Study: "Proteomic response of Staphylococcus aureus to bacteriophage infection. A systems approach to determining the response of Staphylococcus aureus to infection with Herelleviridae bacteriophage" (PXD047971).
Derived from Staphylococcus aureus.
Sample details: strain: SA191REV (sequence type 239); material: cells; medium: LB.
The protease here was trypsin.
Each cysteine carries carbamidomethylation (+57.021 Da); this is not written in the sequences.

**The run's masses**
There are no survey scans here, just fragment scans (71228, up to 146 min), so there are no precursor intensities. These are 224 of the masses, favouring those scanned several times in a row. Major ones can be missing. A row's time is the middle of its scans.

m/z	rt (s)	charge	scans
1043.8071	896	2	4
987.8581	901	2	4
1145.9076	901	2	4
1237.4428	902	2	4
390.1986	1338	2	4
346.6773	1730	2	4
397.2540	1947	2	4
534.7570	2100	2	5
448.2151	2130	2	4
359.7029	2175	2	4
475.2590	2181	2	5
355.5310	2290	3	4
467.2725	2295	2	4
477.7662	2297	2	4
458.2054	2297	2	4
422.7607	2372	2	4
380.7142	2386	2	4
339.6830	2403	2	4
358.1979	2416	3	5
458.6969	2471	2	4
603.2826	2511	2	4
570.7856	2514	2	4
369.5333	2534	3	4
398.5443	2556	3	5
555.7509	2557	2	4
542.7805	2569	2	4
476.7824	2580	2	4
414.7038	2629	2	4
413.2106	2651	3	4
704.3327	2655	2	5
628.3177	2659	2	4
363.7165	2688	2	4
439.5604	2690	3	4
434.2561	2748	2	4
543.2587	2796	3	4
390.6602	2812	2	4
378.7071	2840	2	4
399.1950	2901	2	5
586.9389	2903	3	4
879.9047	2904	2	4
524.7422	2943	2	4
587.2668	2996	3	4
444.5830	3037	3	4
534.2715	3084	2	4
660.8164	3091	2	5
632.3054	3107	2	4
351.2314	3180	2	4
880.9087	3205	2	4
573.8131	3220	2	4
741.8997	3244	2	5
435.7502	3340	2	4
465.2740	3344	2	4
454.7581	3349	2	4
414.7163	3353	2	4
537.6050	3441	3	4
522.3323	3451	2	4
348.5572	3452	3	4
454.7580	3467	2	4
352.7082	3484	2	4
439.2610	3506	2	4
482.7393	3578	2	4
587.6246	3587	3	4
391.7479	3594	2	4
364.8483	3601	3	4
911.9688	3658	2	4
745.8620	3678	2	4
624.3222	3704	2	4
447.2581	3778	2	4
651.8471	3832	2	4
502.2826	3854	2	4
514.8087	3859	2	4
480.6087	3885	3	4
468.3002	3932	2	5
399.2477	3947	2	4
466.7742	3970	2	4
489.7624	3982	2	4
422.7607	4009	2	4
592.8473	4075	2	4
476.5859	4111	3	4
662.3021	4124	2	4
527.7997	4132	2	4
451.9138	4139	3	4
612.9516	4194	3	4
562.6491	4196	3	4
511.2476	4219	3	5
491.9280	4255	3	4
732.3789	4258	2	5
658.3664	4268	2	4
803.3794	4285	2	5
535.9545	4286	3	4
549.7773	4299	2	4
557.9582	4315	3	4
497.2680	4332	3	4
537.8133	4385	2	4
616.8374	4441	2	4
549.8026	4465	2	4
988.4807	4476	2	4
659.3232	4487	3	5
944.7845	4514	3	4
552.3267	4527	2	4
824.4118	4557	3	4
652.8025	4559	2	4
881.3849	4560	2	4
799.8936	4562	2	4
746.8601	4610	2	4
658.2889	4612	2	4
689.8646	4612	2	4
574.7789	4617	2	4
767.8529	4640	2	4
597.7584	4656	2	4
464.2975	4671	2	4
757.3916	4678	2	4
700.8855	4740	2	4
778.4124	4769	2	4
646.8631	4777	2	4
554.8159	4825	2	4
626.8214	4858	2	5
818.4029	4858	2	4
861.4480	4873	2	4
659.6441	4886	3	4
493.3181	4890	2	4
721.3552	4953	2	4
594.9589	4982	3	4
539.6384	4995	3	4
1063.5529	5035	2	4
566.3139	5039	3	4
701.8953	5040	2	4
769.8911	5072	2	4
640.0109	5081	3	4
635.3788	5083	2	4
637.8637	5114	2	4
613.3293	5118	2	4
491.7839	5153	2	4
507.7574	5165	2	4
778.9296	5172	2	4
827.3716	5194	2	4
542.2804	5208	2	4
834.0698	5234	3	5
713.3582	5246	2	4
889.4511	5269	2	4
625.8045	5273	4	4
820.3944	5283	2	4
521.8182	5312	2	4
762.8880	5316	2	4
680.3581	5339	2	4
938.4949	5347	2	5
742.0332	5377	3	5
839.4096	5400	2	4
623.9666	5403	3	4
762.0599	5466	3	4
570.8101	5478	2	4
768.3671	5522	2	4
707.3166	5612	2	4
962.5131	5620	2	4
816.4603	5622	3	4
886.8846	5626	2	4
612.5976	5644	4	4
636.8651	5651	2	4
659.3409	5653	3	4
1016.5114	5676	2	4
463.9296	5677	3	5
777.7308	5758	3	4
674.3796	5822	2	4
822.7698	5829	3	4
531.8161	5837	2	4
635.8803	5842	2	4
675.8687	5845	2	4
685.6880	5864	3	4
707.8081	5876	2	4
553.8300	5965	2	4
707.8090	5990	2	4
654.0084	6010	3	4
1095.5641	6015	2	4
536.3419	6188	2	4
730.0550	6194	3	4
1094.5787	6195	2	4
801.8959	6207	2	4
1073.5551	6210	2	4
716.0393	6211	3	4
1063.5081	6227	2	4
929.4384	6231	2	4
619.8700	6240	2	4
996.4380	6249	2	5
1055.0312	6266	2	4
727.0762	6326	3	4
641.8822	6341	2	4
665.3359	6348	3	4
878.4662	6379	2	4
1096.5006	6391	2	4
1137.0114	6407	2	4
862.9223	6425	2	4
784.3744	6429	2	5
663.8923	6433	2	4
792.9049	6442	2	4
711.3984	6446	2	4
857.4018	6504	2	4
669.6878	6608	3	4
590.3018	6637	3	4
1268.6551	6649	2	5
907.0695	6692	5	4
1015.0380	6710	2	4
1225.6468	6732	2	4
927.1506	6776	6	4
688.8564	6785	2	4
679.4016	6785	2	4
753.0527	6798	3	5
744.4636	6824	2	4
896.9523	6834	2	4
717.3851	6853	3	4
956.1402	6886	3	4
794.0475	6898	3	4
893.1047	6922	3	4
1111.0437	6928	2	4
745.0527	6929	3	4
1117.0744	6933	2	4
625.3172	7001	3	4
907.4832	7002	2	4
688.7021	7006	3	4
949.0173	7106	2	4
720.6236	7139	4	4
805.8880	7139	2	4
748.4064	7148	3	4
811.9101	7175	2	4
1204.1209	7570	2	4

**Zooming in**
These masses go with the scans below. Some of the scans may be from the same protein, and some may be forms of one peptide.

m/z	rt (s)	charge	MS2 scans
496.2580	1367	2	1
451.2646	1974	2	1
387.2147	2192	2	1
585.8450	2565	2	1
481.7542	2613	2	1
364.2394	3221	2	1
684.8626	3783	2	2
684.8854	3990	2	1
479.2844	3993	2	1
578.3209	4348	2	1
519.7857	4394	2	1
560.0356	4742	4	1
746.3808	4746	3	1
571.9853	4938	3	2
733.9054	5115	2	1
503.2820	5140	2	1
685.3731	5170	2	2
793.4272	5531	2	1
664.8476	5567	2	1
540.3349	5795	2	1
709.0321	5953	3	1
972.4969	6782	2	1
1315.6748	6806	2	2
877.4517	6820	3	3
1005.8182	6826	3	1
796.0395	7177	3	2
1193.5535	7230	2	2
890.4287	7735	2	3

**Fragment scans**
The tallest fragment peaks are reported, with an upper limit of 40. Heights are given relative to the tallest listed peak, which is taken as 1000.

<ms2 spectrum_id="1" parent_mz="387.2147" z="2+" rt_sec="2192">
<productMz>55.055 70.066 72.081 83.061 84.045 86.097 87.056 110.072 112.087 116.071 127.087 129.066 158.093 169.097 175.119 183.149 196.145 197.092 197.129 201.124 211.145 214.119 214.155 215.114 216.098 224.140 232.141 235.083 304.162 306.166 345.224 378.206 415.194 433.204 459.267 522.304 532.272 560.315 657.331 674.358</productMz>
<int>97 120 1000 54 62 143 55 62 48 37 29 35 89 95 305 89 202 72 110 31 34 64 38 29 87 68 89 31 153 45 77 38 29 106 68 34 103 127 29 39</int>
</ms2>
Peak identities:
- 175.119: y1
- 232.141: y2
- 345.224: y3
- 459.267: y4
- 560.315: y5
- 674.358: y6
- 214.119: b2
- 158.093: y1-NH3
- 215.114: y2-NH3
- 657.331: y6-NH3
- 197.092: b2-NH3
- 216.098: int(NT)
- 72.081: immonium V
- 86.097: immonium L/I
- 87.056: immonium N
- 112.087: immonium R-NH3
Best match: VNTNLGR
Estimated probability: 90%
Protein: Transaldolase (GAY51_06155, A0A6A9GXM1)

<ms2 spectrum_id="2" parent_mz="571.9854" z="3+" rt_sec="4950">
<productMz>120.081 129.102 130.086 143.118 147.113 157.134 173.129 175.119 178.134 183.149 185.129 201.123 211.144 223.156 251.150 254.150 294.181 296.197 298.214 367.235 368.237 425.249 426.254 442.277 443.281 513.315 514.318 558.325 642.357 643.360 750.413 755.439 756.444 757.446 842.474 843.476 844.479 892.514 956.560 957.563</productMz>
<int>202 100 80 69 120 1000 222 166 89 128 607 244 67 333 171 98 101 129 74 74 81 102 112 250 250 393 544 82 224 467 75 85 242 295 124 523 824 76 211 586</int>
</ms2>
Peak identities: no ion series assigned
Best match: unknown

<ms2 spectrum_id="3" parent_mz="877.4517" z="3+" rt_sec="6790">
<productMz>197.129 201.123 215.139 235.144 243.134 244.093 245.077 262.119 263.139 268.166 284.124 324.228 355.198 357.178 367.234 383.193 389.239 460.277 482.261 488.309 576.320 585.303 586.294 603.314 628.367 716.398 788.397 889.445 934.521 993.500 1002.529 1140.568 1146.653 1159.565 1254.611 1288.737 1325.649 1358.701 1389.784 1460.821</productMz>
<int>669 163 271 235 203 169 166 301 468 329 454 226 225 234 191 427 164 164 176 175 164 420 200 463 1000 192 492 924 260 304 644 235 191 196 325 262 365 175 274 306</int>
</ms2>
Peak identities:
- 460.277: y4
- 628.367: y6
- 788.397: y7
- 889.445: y8
- 1002.529: y9
- 1358.701: y13
- 243.134: b2
- 603.314: b5
- 716.398: b6
- 1159.565: b10
- 585.303: b5-H2O
- 215.139: a2
- 244.093: int(GAD)
- 245.077: int(DE)
- 262.119: int(FN)
- 284.124: int(PAD)
- 357.178: int(IGAD)
- 383.193: int(PADV)
- 482.261: int(PADVV)
Best match: ELFNVIQADEIGADIITCPADVVK
Estimated probability: 90%
Protein: Transaldolase (GAY51_06155, A0A6A9GXM1)

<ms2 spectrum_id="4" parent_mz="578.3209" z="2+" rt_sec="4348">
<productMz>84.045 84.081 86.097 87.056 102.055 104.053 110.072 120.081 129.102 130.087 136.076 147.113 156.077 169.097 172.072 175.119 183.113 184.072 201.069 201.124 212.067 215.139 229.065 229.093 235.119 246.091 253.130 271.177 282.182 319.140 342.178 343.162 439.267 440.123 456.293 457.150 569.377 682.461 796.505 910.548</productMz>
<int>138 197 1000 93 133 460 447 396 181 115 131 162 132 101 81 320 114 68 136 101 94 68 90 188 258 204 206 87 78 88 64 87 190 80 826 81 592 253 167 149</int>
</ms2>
Peak identities:
- 175.119: y1
- 456.293: y4
- 569.377: y5
- 682.461: y6
- 796.505: y7
- 910.548: y8
- 246.091: b2
- 271.177: y2-NH3
- 439.267: y4-NH3
- 229.065: b2-NH3
- 457.150: b4-NH3
- 169.097: int(PA)
- 229.093: int(NN)
- 282.182: int(LPA)
- 342.178: int(NNI)
- 86.097: immonium L/I
- 87.056: immonium N
- 104.053: immonium M
Best match: MNNNILPAIR
Estimated probability: 99%
Protein: Glycerol uptake operon antiterminator regulatory protein (glpP, A0A0H3JS44)

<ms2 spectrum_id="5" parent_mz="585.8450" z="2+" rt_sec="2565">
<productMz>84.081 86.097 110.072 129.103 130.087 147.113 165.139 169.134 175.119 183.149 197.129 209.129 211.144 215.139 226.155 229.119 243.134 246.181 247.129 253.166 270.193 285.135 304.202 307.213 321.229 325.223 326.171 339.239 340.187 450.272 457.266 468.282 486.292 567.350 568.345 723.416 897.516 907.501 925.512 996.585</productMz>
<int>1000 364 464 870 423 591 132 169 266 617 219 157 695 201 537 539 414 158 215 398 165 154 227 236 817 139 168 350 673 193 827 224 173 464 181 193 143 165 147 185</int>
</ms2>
Peak identities:
- 147.113: y1
- 246.181: y2
- 270.193: b2
- 723.416: b6
- 925.512: b8
- 129.103: y1-H2O
- 130.087: y1-NH3
- 253.166: b2-NH3
- 907.501: b8-H2O
- 897.516: a8
- 84.081: immonium K-NH3
- 86.097: immonium L/I
Best match: IRPINETTVK
Estimated probability: 90%
Protein: Putative acetyltransferase SAV1054 (SAV1054, P0A0M6)

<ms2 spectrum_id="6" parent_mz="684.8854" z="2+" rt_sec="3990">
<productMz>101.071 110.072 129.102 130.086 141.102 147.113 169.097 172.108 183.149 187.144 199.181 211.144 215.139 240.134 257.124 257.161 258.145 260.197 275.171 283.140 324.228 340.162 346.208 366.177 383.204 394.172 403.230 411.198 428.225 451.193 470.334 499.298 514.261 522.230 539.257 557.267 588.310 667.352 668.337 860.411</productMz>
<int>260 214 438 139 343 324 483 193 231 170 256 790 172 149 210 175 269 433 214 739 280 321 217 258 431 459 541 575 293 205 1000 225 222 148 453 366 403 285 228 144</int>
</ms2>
Peak identities:
- 147.113: y1
- 260.197: y2
- 860.411: y7
- 324.228: b3
- 129.102: y1-H2O
- 130.086: y1-NH3
- 514.261: y9-NH3²⁺
- 199.181: a2
- 101.071: immonium Q
Best match: IIPAIDENNQLK isolated at M+1
Estimated probability: 65%
Protein: tRNA(Ile)-lysidine synthase (tilS, Q99W94), if the peptide is right

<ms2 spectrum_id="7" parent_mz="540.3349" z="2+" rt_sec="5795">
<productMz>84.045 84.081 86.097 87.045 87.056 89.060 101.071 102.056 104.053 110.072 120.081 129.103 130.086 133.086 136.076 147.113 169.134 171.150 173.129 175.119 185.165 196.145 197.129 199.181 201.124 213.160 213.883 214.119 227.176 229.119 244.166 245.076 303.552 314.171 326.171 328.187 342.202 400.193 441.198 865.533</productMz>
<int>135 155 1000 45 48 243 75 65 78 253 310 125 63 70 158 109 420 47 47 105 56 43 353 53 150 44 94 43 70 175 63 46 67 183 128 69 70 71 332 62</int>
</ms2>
Peak identities: no ion series assigned
Best match: no reliable match

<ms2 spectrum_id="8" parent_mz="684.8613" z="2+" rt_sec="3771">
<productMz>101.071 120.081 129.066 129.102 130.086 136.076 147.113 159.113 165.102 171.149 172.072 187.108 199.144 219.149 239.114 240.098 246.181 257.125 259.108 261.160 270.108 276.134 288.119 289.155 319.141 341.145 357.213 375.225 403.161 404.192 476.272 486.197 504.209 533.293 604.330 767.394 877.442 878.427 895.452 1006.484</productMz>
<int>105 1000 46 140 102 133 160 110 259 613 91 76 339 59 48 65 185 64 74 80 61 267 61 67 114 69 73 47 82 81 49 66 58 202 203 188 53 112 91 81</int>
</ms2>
Peak identities:
- 147.113: y1
- 246.181: y2
- 375.225: y3
- 476.272: y4
- 533.293: y5
- 604.330: y6
- 767.394: y7
- 895.452: y8
- 199.144: b2
- 129.102: y1-H2O
- 130.086: y1-NH3
- 357.213: y3-H2O
- 877.442: y8-H2O
- 878.427: y8-NH3
- 1006.484: y9-NH3
- 171.149: a2
- 129.066: int(AG)
- 257.125: int(QQ)
- 270.108: int(GTE-H2O)
- 276.134: int(FQ)
- 288.119: int(GTE)
- 404.192: int(FQQ)
- 101.071: immonium Q
- 120.081: immonium F
- 136.076: immonium Y
Best match: VVFQQYAGTEVK
Estimated probability: 99%
Protein: Co-chaperonin GroES (groES, P0A014)

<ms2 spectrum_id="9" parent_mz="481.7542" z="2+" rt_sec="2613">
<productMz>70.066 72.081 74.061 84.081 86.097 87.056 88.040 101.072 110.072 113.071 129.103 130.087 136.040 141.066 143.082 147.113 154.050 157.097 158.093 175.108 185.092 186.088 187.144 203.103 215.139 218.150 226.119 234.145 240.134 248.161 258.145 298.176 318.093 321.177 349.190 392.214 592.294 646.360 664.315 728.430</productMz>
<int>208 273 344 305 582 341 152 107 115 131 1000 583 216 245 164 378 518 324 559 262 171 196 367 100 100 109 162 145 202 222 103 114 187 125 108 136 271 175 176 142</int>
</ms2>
Peak identities:
- 147.113: y1
- 218.150: y2
- 349.190: y3
- 646.360: y6
- 203.103: b2
- 129.103: y1-H2O
- 130.087: y1-NH3
- 185.092: b2-H2O
- 74.061: a1
- 175.108: a2
- 298.176: int(PSL)
- 70.066: immonium P
- 84.081: immonium K-NH3
- 86.097: immonium L/I
- 87.056: immonium N
Best match: TTNPSLMAK
Estimated probability: 99%
Protein: Transaldolase (GAY51_06155, A0A6A9GXM1)

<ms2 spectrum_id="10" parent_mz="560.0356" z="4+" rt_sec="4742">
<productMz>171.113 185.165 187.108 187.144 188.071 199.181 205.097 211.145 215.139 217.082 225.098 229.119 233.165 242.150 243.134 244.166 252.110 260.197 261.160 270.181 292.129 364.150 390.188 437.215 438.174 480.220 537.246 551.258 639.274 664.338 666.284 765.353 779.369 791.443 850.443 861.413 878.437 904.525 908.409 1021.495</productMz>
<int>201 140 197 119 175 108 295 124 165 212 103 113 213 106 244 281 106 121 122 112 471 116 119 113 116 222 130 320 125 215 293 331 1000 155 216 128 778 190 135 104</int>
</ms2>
Peak identities:
- 244.166: y2
- 791.443: y6
- 904.525: y7
- 171.113: b2
- 639.274: b6
- 779.369: b14-NH3²⁺
- 364.150: int(SEF)
Best match: GLSHDEFASEFIIQQYKPK
Estimated probability: 90%
Protein: Glycerol uptake operon antiterminator regulatory protein (glpP, A0A0H3JS44)

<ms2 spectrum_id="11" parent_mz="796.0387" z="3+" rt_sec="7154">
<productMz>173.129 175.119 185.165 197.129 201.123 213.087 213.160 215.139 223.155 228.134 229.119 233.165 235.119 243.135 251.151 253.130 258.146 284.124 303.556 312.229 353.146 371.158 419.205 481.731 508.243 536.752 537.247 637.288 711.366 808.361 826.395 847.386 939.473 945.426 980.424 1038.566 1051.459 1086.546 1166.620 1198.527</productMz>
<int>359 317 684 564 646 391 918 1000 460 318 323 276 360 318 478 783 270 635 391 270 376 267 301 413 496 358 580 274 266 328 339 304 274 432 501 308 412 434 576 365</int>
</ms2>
Peak identities:
- 508.243: y4
- 637.288: y5
- 980.424: y8
- 1051.459: y9
- 1198.527: y10
- 243.135: b2
- 258.146: y2-H2O
- 847.386: y7-H2O
- 215.139: a2
- 284.124: int(PDA)
- 371.158: int(PDAS)
Best match: EIPDASISFEVFADDLETMEK
Estimated probability: 90%
Protein: Transaldolase (GAY51_06155, A0A6A9GXM1)
Further peaks fit a co-eluting peptide: QGIHPEYHQVIFLDTTTNFK (3+, m/z 796.74): y6 711.366, y7 826.395, y8 939.473, y9 1086.546

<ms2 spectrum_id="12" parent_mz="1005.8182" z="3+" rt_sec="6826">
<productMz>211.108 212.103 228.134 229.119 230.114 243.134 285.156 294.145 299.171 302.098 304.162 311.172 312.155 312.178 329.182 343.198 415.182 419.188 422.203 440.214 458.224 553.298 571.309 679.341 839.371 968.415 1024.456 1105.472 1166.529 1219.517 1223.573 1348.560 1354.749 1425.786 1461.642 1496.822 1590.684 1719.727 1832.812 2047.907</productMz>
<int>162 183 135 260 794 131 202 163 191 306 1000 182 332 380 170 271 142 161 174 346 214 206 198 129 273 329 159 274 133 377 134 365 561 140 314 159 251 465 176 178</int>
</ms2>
Peak identities:
- 304.162: y2
- 419.188: y3
- 679.341: y5
- 839.371: y6
- 968.415: y7
- 1105.472: y8
- 1219.517: y9
- 1348.560: y10
- 1461.642: y11
- 1590.684: y12
- 1719.727: y13
- 1832.812: y14
- 2047.907: y16
- 1024.456: y16²⁺
- 1166.529: y19²⁺
- 229.119: b2
- 458.224: b4
- 571.309: b5
- 211.108: b2-H2O
- 312.155: b3-H2O
- 440.214: b4-H2O
- 553.298: b5-H2O
- 212.103: int(TQ-H2O)
- 228.134: int(IN)
- 230.114: int(TQ)
- 243.134: int(IE)
- 285.156: int(NAV)
- 299.171: int(INA)
- 311.172: int(VTQ-H2O)
- 329.182: int(VTQ)
- 343.198: int(TQL)
Best match: EVTQLINAVNTIEELENHECFLDER
Estimated probability: 99%
Protein: Ribonuclease HII (rnhB, P66675)
Further peaks fit a co-eluting peptide: DGEIVAAPVLALSLSFDHR (2+, m/z 1005.54): b3 302.098, y2 312.178, b4 415.182, y12 1354.749, y13 1425.786, y14 1496.822

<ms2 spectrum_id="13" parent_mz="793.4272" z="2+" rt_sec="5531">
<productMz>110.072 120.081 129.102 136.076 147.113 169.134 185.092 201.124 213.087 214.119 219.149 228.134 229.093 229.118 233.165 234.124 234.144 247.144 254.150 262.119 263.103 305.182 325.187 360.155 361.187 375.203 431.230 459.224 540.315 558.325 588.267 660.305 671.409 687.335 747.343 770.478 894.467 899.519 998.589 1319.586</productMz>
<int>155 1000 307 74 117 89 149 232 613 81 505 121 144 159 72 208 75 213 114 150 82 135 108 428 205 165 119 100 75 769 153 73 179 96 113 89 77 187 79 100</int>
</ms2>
Peak identities:
- 147.113: y1
- 234.144: y2
- 305.182: y3
- 558.325: y6
- 671.409: y7
- 770.478: y8
- 899.519: y9
- 998.589: y10
- 229.118: b2
- 588.267: b5
- 687.335: b6
- 129.102: y1-H2O
- 540.315: y6-H2O
- 201.124: a2
- 185.092: int(PD-CO)
- 213.087: int(PD)
- 219.149: int(FV-CO)
- 228.134: int(GVA)
- 247.144: int(FV)
- 254.150: int(PGV)
- 263.103: int(DF)
- 325.187: int(PGVA)
- 360.155: int(PDF)
- 459.224: int(PDFV)
- 120.081: immonium F
Best match: VEPDFVEVLPGVASK
Estimated probability: 99%
Protein: Glycerol uptake operon antiterminator regulatory protein (glpP, A0A0H3JS44)

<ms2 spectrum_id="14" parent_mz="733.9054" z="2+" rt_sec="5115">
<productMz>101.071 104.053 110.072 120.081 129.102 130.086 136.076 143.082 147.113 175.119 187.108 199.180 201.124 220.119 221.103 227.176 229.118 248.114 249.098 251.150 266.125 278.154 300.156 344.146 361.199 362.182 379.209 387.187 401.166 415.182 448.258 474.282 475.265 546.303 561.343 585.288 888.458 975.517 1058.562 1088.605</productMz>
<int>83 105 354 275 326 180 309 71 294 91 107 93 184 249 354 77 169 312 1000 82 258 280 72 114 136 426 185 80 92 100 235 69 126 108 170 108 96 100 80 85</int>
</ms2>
Peak identities:
- 147.113: y1
- 278.154: y2
- 448.258: y4
- 561.343: y5
- 975.517: y9
- 1088.605: y10
- 266.125: b2
- 379.209: b3
- 129.102: y1-H2O
- 130.086: y1-NH3
- 248.114: b2-H2O
- 249.098: b2-NH3
- 361.199: b3-H2O
- 362.182: b3-NH3
- 474.282: b4-H2O
- 475.265: b4-NH3
- 546.303: b5-NH3
- 888.458: b8-H2O
- 1058.562: b10-H2O
- 101.071: a1
- 199.180: int(LL-CO)
- 201.124: int(ID-CO)
- 227.176: int(LL)
- 229.118: int(ID)
- 251.150: int(HL)
- 300.156: int(AID)
- 344.146: int(IDD)
- 401.166: int(DDIG)
- 415.182: int(AIDD)
- 104.053: immonium M
- 110.072: immonium H
Best match: QHLLAIDDIGIMK
Estimated probability: 99%
Protein: Ribonuclease HII (rnhB, P66675)

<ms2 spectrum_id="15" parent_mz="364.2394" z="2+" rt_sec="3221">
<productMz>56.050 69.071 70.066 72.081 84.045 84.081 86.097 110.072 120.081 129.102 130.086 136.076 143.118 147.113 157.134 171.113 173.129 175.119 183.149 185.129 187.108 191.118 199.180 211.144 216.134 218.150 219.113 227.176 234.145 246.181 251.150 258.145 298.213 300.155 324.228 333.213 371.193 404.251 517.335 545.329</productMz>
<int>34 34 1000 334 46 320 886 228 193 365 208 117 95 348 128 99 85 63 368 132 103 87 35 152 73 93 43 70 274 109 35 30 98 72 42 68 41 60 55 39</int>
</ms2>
Peak identities:
- 147.113: y1
- 234.145: y2
- 333.213: y3
- 404.251: y4
- 517.335: y5
- 211.144: b2
- 324.228: b3
- 129.102: y1-H2O
- 130.086: y1-NH3
- 216.134: y2-H2O
- 183.149: a2
- 143.118: int(AV-CO)
- 157.134: int(LA-CO)
- 171.113: int(AV)
- 185.129: int(LA)
- 187.108: int(VS)
- 199.180: int(LL-CO)
- 227.176: int(LL)
- 258.145: int(AVS)
- 298.213: int(LLA)
- 70.066: immonium P
- 72.081: immonium V
- 84.081: immonium K-NH3
- 86.097: immonium L/I
Best match: PLLAVSK
Estimated probability: 98%
Protein: tRNA(Ile)-lysidine synthase (tilS, Q99W94)

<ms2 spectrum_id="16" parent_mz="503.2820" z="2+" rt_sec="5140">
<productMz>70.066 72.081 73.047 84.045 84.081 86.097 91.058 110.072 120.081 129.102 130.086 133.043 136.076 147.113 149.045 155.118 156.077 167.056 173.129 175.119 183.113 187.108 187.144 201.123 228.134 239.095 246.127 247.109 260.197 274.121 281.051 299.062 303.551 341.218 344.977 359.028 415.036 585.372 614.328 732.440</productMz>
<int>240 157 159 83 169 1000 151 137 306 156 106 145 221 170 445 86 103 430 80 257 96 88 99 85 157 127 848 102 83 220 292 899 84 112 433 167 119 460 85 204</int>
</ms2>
Peak identities:
- 175.119: y1
- 585.372: y5
- 732.440: y6
- 274.121: b2
- 133.043: a1
- 246.127: a2
- 173.129: int(TV-CO)
- 183.113: int(TV-H2O)
- 201.123: int(TV)
- 70.066: immonium P
- 72.081: immonium V
- 86.097: immonium L/I
- 120.081: immonium F
Best match: CLFPLTVR
Estimated probability: 90%
Protein: tRNA(Ile)-lysidine synthase (tilS, Q99W94)

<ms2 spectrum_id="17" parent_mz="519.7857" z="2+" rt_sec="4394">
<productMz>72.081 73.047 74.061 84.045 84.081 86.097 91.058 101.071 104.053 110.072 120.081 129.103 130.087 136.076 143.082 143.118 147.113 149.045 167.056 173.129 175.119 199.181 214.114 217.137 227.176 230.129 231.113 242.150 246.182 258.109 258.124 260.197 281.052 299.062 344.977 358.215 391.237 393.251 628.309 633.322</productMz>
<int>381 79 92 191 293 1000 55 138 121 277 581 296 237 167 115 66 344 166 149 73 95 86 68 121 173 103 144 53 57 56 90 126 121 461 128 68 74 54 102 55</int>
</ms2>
Peak identities:
- 147.113: y1
- 246.182: y2
- 393.251: y3
- 129.103: y1-H2O
- 130.087: y1-NH3
- 633.322: y5-NH3
- 258.124: b2-H2O
- 628.309: b5-H2O
- 101.071: a1
- 242.150: int(IQ)
- 258.109: int(QE)
- 72.081: immonium V
- 84.045: immonium E-H2O
- 84.081: immonium K-NH3
- 86.097: immonium L/I
- 120.081: immonium F
Best match: QFIQEFVK
Estimated probability: 90%
Protein: tRNA(Ile)-lysidine synthase (tilS, Q99W94)

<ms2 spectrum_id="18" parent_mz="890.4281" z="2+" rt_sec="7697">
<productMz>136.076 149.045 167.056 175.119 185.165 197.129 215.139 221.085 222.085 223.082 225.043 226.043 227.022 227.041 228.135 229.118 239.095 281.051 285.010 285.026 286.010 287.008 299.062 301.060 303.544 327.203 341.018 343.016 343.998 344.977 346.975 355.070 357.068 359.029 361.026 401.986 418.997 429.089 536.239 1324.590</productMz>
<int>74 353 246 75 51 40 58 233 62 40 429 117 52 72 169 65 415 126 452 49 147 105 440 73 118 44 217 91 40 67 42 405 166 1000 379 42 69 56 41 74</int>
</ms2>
Peak identities:
- 536.239: y4
- 1324.590: y12
- 228.135: b2
- 327.203: b3
Best match: LNVEVFADGADIEEMK
Estimated probability: 90%
Protein: Transaldolase (GAY51_06155, A0A6A9GXM1)

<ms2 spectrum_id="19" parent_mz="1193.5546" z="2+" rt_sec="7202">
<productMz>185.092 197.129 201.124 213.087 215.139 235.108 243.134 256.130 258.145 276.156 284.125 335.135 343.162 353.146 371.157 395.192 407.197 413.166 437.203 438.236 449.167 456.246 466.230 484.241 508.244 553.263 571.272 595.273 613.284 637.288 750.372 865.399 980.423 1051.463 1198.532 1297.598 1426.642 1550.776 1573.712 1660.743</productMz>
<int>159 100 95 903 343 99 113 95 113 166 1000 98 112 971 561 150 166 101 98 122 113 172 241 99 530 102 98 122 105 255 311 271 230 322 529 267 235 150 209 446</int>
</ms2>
The same neutral mass as scan 11, in a different charge state. Recurring here: scan 11's b2, y4, y5, y8, y9 and y10.
Peak identities:
- 276.156: y2
- 407.197: y3
- 508.244: y4
- 637.288: y5
- 750.372: y6
- 865.399: y7
- 980.423: y8
- 1051.463: y9
- 1198.532: y10
- 1297.598: y11
- 1426.642: y12
- 1573.712: y13
- 1660.743: y14
- 243.134: b2
- 613.284: b6
- 258.145: y2-H2O
- 437.203: b4-H2O
- 595.273: b6-H2O
- 215.139: a2
- 185.092: int(PD-CO)
- 201.124: int(SI)
- 213.087: int(PD)
- 235.108: int(SF)
- 284.125: int(PDA)
- 371.157: int(PDAS)
- 449.167: int(FADD)
- 484.241: int(PDASI)
- 571.272: int(PDASIS)
Best match: EIPDASISFEVFADDLETMEK
Estimated probability: 99%
Protein: Transaldolase (GAY51_06155, A0A6A9GXM1)

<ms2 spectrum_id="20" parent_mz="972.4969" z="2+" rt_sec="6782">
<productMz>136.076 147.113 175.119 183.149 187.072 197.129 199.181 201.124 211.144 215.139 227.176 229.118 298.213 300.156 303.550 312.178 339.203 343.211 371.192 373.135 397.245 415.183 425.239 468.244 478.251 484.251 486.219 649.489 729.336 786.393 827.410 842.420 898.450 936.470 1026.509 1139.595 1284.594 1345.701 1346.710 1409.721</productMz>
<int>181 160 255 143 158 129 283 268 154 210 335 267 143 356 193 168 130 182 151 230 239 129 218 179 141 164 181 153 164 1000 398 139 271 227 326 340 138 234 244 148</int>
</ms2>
Peak identities:
- 147.113: y1
- 1345.701: y11
- 187.072: b2
- 300.156: b3
- 415.183: b4
- 486.219: b5
- 1346.710: y11 iso1
Best match: ADIDALPIQELVEQDFK
Estimated probability: 90%
Protein: Uncharacterized hydrolase YtnL (ytnL, A0A0U1MTU1)

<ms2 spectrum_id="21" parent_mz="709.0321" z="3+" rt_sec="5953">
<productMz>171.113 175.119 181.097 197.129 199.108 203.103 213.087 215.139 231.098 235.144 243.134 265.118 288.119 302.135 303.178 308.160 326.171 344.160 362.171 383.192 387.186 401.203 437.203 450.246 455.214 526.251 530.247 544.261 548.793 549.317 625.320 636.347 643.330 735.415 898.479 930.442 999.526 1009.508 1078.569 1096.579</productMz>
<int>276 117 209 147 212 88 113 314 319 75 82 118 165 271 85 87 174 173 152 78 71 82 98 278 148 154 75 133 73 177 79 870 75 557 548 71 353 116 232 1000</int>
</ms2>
Peak identities:
- 175.119: y1
- 303.178: y3
- 450.246: y4
- 549.317: y5
- 636.347: y6
- 735.415: y7
- 898.479: y8
- 999.526: y9
- 1096.579: y10
- 548.793: y10²⁺
- 243.134: b2
- 544.261: b5
- 643.330: b6
- 930.442: b9
- 1078.569: y10-H2O
- 326.171: b3-H2O
- 455.214: b4-H2O
- 526.251: b5-H2O
- 625.320: b6-H2O
- 215.139: a2
- 171.113: int(AV)
- 181.097: int(PT-H2O)
- 197.129: int(VP)
- 199.108: int(PT)
- 203.103: int(TE-CO)
- 213.087: int(TE-H2O)
- 231.098: int(TE)
- 265.118: int(TY)
- 288.119: int(TEG)
- 302.135: int(TEA)
- 344.160: int(PTY-H2O)
- 362.171: int(PTY)
- 383.192: int(EGVP)
- 387.186: int(VTEG)
- 401.203: int(TEAV)
Best match: EITEAVTEGVPTYVSVFAGR
Estimated probability: 99%
Protein: Transaldolase (GAY51_06155, A0A6A9GXM1)

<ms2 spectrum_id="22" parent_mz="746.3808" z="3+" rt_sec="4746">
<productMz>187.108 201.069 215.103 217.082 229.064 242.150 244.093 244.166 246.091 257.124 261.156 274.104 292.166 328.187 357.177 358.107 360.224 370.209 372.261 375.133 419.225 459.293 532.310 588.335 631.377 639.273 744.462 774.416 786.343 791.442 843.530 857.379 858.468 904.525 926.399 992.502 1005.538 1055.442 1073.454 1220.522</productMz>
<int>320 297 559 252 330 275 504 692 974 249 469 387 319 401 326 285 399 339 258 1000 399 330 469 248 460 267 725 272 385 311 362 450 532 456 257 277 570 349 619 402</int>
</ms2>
Same neutral mass as scan 10, in a different charge state and at about the same time. Recurring here: scan 10's b6, y2, y6 and y7.
Peak identities:
- 244.166: y2
- 372.261: y3
- 791.442: y6
- 904.525: y7
- 639.273: b6
- 786.343: b7
- 857.379: b8
- 1073.454: b10
- 1220.522: b11
- 774.416: y6-NH3
- 926.399: b9-H2O
- 1055.442: b10-H2O
- 370.209: int(IQQ)
Best match: GLSHDEFASEFIIQQYKPK
Estimated probability: 99%
Protein: Glycerol uptake operon antiterminator regulatory protein (glpP, A0A0H3JS44)

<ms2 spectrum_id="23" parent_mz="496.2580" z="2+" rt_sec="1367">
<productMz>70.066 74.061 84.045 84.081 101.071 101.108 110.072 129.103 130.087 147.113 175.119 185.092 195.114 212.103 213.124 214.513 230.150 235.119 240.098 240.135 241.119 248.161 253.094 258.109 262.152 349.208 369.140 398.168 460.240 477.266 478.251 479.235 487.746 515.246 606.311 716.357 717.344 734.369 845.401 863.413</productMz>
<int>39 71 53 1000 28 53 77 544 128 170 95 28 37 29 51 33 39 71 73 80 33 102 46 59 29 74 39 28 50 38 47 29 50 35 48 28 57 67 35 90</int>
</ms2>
Peak identities:
- 147.113: y1
- 248.161: y2
- 349.208: y3
- 477.266: y4
- 606.311: y5
- 734.369: y6
- 863.413: y7
- 515.246: b4
- 845.401: b7
- 129.103: y1-H2O
- 130.087: y1-NH3
- 460.240: y4-NH3
- 716.357: y6-H2O
- 717.344: y6-NH3
- 240.135: b2-H2O
- 241.119: b2-NH3
- 101.108: a1
- 230.150: a2
- 487.746: p-NH3²⁺
- 74.061: immonium T
- 84.045: immonium E-H2O
- 84.081: immonium K-NH3
- 101.071: immonium Q
Best match: KEQEQTTK
Estimated probability: 99%
Protein: Co-chaperonin GroES (groES, P0A014)

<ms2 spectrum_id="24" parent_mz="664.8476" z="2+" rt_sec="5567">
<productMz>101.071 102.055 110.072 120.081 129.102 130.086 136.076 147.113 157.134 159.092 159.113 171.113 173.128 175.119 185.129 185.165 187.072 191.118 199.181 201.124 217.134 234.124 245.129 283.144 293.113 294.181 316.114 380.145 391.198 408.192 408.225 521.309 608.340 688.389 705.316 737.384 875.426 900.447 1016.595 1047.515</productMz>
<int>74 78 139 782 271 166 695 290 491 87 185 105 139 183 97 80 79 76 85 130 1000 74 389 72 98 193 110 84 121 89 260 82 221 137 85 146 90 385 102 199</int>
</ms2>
Peak identities:
- 147.113: y1
- 294.181: y2
- 408.225: y3
- 521.309: y4
- 608.340: y5
- 737.384: y6
- 900.447: y7
- 1047.515: y8
- 185.129: b2
- 129.102: y1-H2O
- 130.086: y1-NH3
- 391.198: y3-NH3
- 157.134: a2
- 173.128: int(SL-CO)
- 201.124: int(SL)
- 217.134: int(PF-CO)
- 245.129: int(PF)
- 293.113: int(YE)
- 380.145: int(YES)
- 408.192: int(PFY)
- 102.055: immonium E
- 120.081: immonium F
- 136.076: immonium Y
Best match: AIPFYESLNFK
Estimated probability: 99%
Protein: Putative acetyltransferase SAV1054 (SAV1054, P0A0M6)

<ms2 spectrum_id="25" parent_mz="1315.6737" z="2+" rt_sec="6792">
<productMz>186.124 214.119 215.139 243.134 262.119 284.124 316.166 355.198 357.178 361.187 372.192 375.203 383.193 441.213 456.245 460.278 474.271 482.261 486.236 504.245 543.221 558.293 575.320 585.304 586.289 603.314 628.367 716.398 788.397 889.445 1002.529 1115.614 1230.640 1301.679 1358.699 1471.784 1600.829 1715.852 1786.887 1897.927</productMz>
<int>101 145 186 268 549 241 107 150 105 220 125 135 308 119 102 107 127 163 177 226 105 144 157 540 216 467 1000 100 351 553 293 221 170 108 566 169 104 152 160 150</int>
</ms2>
Same neutral mass as scan 3, in a different charge state and at about the same time. The peaks in common include scan 3's b5, b6, y4, y6, y7, y8, y9 and y13.
Peak identities:
- 460.278: y4
- 628.367: y6
- 788.397: y7
- 889.445: y8
- 1002.529: y9
- 1115.614: y10
- 1230.640: y11
- 1301.679: y12
- 1358.699: y13
- 1471.784: y14
- 1600.829: y15
- 1715.852: y16
- 1786.887: y17
- 243.134: b2
- 504.245: b4
- 603.314: b5
- 716.398: b6
- 1897.927: y18-NH3
- 372.192: b3-H2O
- 486.236: b4-H2O
- 585.304: b5-H2O
- 586.289: b5-NH3
- 215.139: a2
- 575.320: a5
- 186.124: int(NV-CO)
- 214.119: int(NV)
- 262.119: int(FN)
- 284.124: int(PAD)
- 357.178: int(IGAD)
- 361.187: int(FNV)
- 375.203: int(LFN)
- 383.193: int(PADV)
- 474.271: int(LFNV)
- 482.261: int(PADVV)
Best match: ELFNVIQADEIGADIITCPADVVK
Estimated probability: 99%
Protein: Transaldolase (GAY51_06155, A0A6A9GXM1)

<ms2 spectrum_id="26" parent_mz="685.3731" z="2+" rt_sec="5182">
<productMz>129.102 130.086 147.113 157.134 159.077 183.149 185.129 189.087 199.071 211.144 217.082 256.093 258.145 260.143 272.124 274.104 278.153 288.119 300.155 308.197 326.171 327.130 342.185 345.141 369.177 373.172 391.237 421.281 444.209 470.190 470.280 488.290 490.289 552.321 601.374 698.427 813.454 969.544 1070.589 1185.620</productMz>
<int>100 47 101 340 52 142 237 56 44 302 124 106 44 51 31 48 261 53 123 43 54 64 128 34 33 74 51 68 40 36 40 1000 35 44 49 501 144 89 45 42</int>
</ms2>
Peak identities:
- 147.113: y1
- 278.153: y2
- 391.237: y3
- 488.290: y4
- 601.374: y5
- 698.427: y6
- 813.454: y7
- 969.544: y9
- 1070.589: y10
- 1185.620: y11
- 185.129: b2
- 300.155: b3
- 129.102: y1-H2O
- 130.086: y1-NH3
- 260.143: y2-H2O
- 470.280: y4-H2O
- 157.134: a2
- 159.077: int(TG)
- 183.149: int(PL-CO)
- 189.087: int(DT-CO)
- 199.071: int(DT-H2O)
- 211.144: int(PL)
- 217.082: int(DT)
- 256.093: int(DTG-H2O)
- 258.145: int(TGV)
- 272.124: int(GVD)
- 274.104: int(DTG)
- 288.119: int(ADT)
- 308.197: int(PLP)
- 326.171: int(DPL)
- 342.185: int(PLM)
- 345.141: int(ADTG)
- 369.177: int(GVDP)
- 373.172: int(DTGV)
- 421.281: int(PLPL)
- 552.321: int(PLPLM)
Best match: IADTGVDPLPLMK
Estimated probability: 99%
Protein: Transaldolase (GAY51_06155, A0A6A9GXM1)

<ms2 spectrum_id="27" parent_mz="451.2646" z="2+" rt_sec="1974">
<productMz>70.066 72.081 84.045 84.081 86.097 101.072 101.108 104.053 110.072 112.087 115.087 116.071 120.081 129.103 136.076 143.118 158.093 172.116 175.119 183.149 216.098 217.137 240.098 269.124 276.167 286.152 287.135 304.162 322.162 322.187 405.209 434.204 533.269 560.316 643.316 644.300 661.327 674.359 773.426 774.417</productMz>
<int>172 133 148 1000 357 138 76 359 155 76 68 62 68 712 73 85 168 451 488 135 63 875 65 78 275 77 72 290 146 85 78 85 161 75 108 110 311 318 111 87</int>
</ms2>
Against scan 1, the neutral mass is about 128.10 Da heavier. Shared peaks include that scan's y1, y5 and y6.
Peak identities:
- 175.119: y1
- 560.316: y5
- 674.359: y6
- 773.426: y7
- 158.093: y1-NH3
- 101.108: a1
- 72.081: immonium V
- 84.081: immonium K-NH3
- 86.097: immonium L/I
- 112.087: immonium R-NH3
Best match: KVNTNLGR
Estimated probability: 99%
Protein: Transaldolase (GAY51_06155, A0A6A9GXM1)

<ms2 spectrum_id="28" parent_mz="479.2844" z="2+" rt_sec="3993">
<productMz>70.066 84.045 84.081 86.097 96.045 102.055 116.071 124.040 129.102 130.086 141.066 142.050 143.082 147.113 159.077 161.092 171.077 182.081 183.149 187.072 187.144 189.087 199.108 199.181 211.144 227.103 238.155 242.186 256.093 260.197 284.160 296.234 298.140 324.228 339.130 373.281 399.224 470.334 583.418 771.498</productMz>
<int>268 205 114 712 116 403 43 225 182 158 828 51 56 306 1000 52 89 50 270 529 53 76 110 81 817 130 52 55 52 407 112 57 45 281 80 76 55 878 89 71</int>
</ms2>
Peak identities:
- 147.113: y1
- 260.197: y2
- 373.281: y3
- 470.334: y4
- 583.418: y5
- 771.498: y7
- 187.072: b2
- 129.102: y1-H2O
- 130.086: y1-NH3
- 242.186: y2-H2O
- 256.093: b3-H2O
- 159.077: a2
- 161.092: int(ST-CO)
- 171.077: int(ST-H2O)
- 183.149: int(IP-CO)
- 189.087: int(ST)
- 211.144: int(IP)
- 324.228: int(IPL)
- 399.224: int(STIP)
- 70.066: immonium P
- 84.045: immonium E-H2O
- 84.081: immonium K-NH3
- 86.097: immonium L/I
- 102.055: immonium E
Best match: GESTIPLIK
Estimated probability: 99%
Protein: Transaldolase (GAY51_06155, A0A6A9GXM1)

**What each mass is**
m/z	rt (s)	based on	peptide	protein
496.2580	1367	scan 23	KEQEQTTK	groES
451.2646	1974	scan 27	KVNTNLGR	Transaldolase (A0A6A9GXM1)
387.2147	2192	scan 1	VNTNLGR	Transaldolase (A0A6A9GXM1)
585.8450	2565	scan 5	IRPINETTVK	SAV1054
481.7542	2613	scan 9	TTNPSLMAK	Transaldolase (A0A6A9GXM1)
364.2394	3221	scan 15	PLLAVSK	tilS
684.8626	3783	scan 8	VVFQQYAGTEVK	groES
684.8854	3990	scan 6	IIPAIDENNQLK isolated at M+1 (uncertain)	tilS, if the peptide is right
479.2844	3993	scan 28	GESTIPLIK	Transaldolase (A0A6A9GXM1)
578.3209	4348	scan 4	MNNNILPAIR	glpP
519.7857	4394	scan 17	QFIQEFVK	tilS
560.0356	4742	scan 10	GLSHDEFASEFIIQQYKPK	glpP
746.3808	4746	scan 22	GLSHDEFASEFIIQQYKPK	glpP
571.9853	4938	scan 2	not assigned	-
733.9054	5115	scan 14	QHLLAIDDIGIMK	rnhB
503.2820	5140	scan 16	CLFPLTVR	tilS
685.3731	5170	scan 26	IADTGVDPLPLMK	Transaldolase (A0A6A9GXM1)
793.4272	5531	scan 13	VEPDFVEVLPGVASK	glpP
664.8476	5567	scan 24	AIPFYESLNFK	SAV1054
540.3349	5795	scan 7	not assigned	-
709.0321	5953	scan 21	EITEAVTEGVPTYVSVFAGR	Transaldolase (A0A6A9GXM1)
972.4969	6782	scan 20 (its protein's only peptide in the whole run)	ADIDALPIQELVEQDFK	ytnL (rests on one peptide)
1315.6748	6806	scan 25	ELFNVIQADEIGADIITCPADVVK	Transaldolase (A0A6A9GXM1)
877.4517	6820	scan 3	ELFNVIQADEIGADIITCPADVVK	Transaldolase (A0A6A9GXM1)
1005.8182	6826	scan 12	EVTQLINAVNTIEELENHECFLDER	rnhB
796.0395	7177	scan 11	EIPDASISFEVFADDLETMEK	Transaldolase (A0A6A9GXM1)
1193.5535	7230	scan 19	EIPDASISFEVFADDLETMEK	Transaldolase (A0A6A9GXM1)
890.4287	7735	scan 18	LNVEVFADGADIEEMK	Transaldolase (A0A6A9GXM1)

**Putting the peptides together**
- Scans 1, 3, 9, 11, 18, 19, 21, 25, 26, 27 and 28: 9 peptides of Transaldolase (GAY51_06155, A0A6A9GXM1). These scans cover residues 4-19, 31-39, 55-75, 98-106, 128-160 and 181-212 of its 237 residues.
- Scans 4, 10, 13 and 22: 3 peptides of Glycerol uptake operon antiterminator regulatory protein (glpP, A0A0H3JS44). These scans cover residues 1-10, 59-77 and 119-133 of its 177 residues.
- Scans 5 and 24: 2 peptides of Putative acetyltransferase SAV1054 (SAV1054, P0A0M6). These scans cover residues 58-67 and 110-120 of its 144 residues.
- Scans 8 and 23: 2 peptides of Co-chaperonin GroES (groES, P0A014). These scans cover residues 14-21 and 64-75 of its 94 residues.
- Scans 12 and 14: 2 peptides of Ribonuclease HII (rnhB, P66675). These scans cover residues 7-31 and 230-242 of its 255 residues.
- Scans 15, 16 and 17: 3 peptides of tRNA(Ile)-lysidine synthase (tilS, Q99W94). These scans cover residues 157-163, 232-239 and 354-361 of its 431 residues. Scan 6 may belong here too.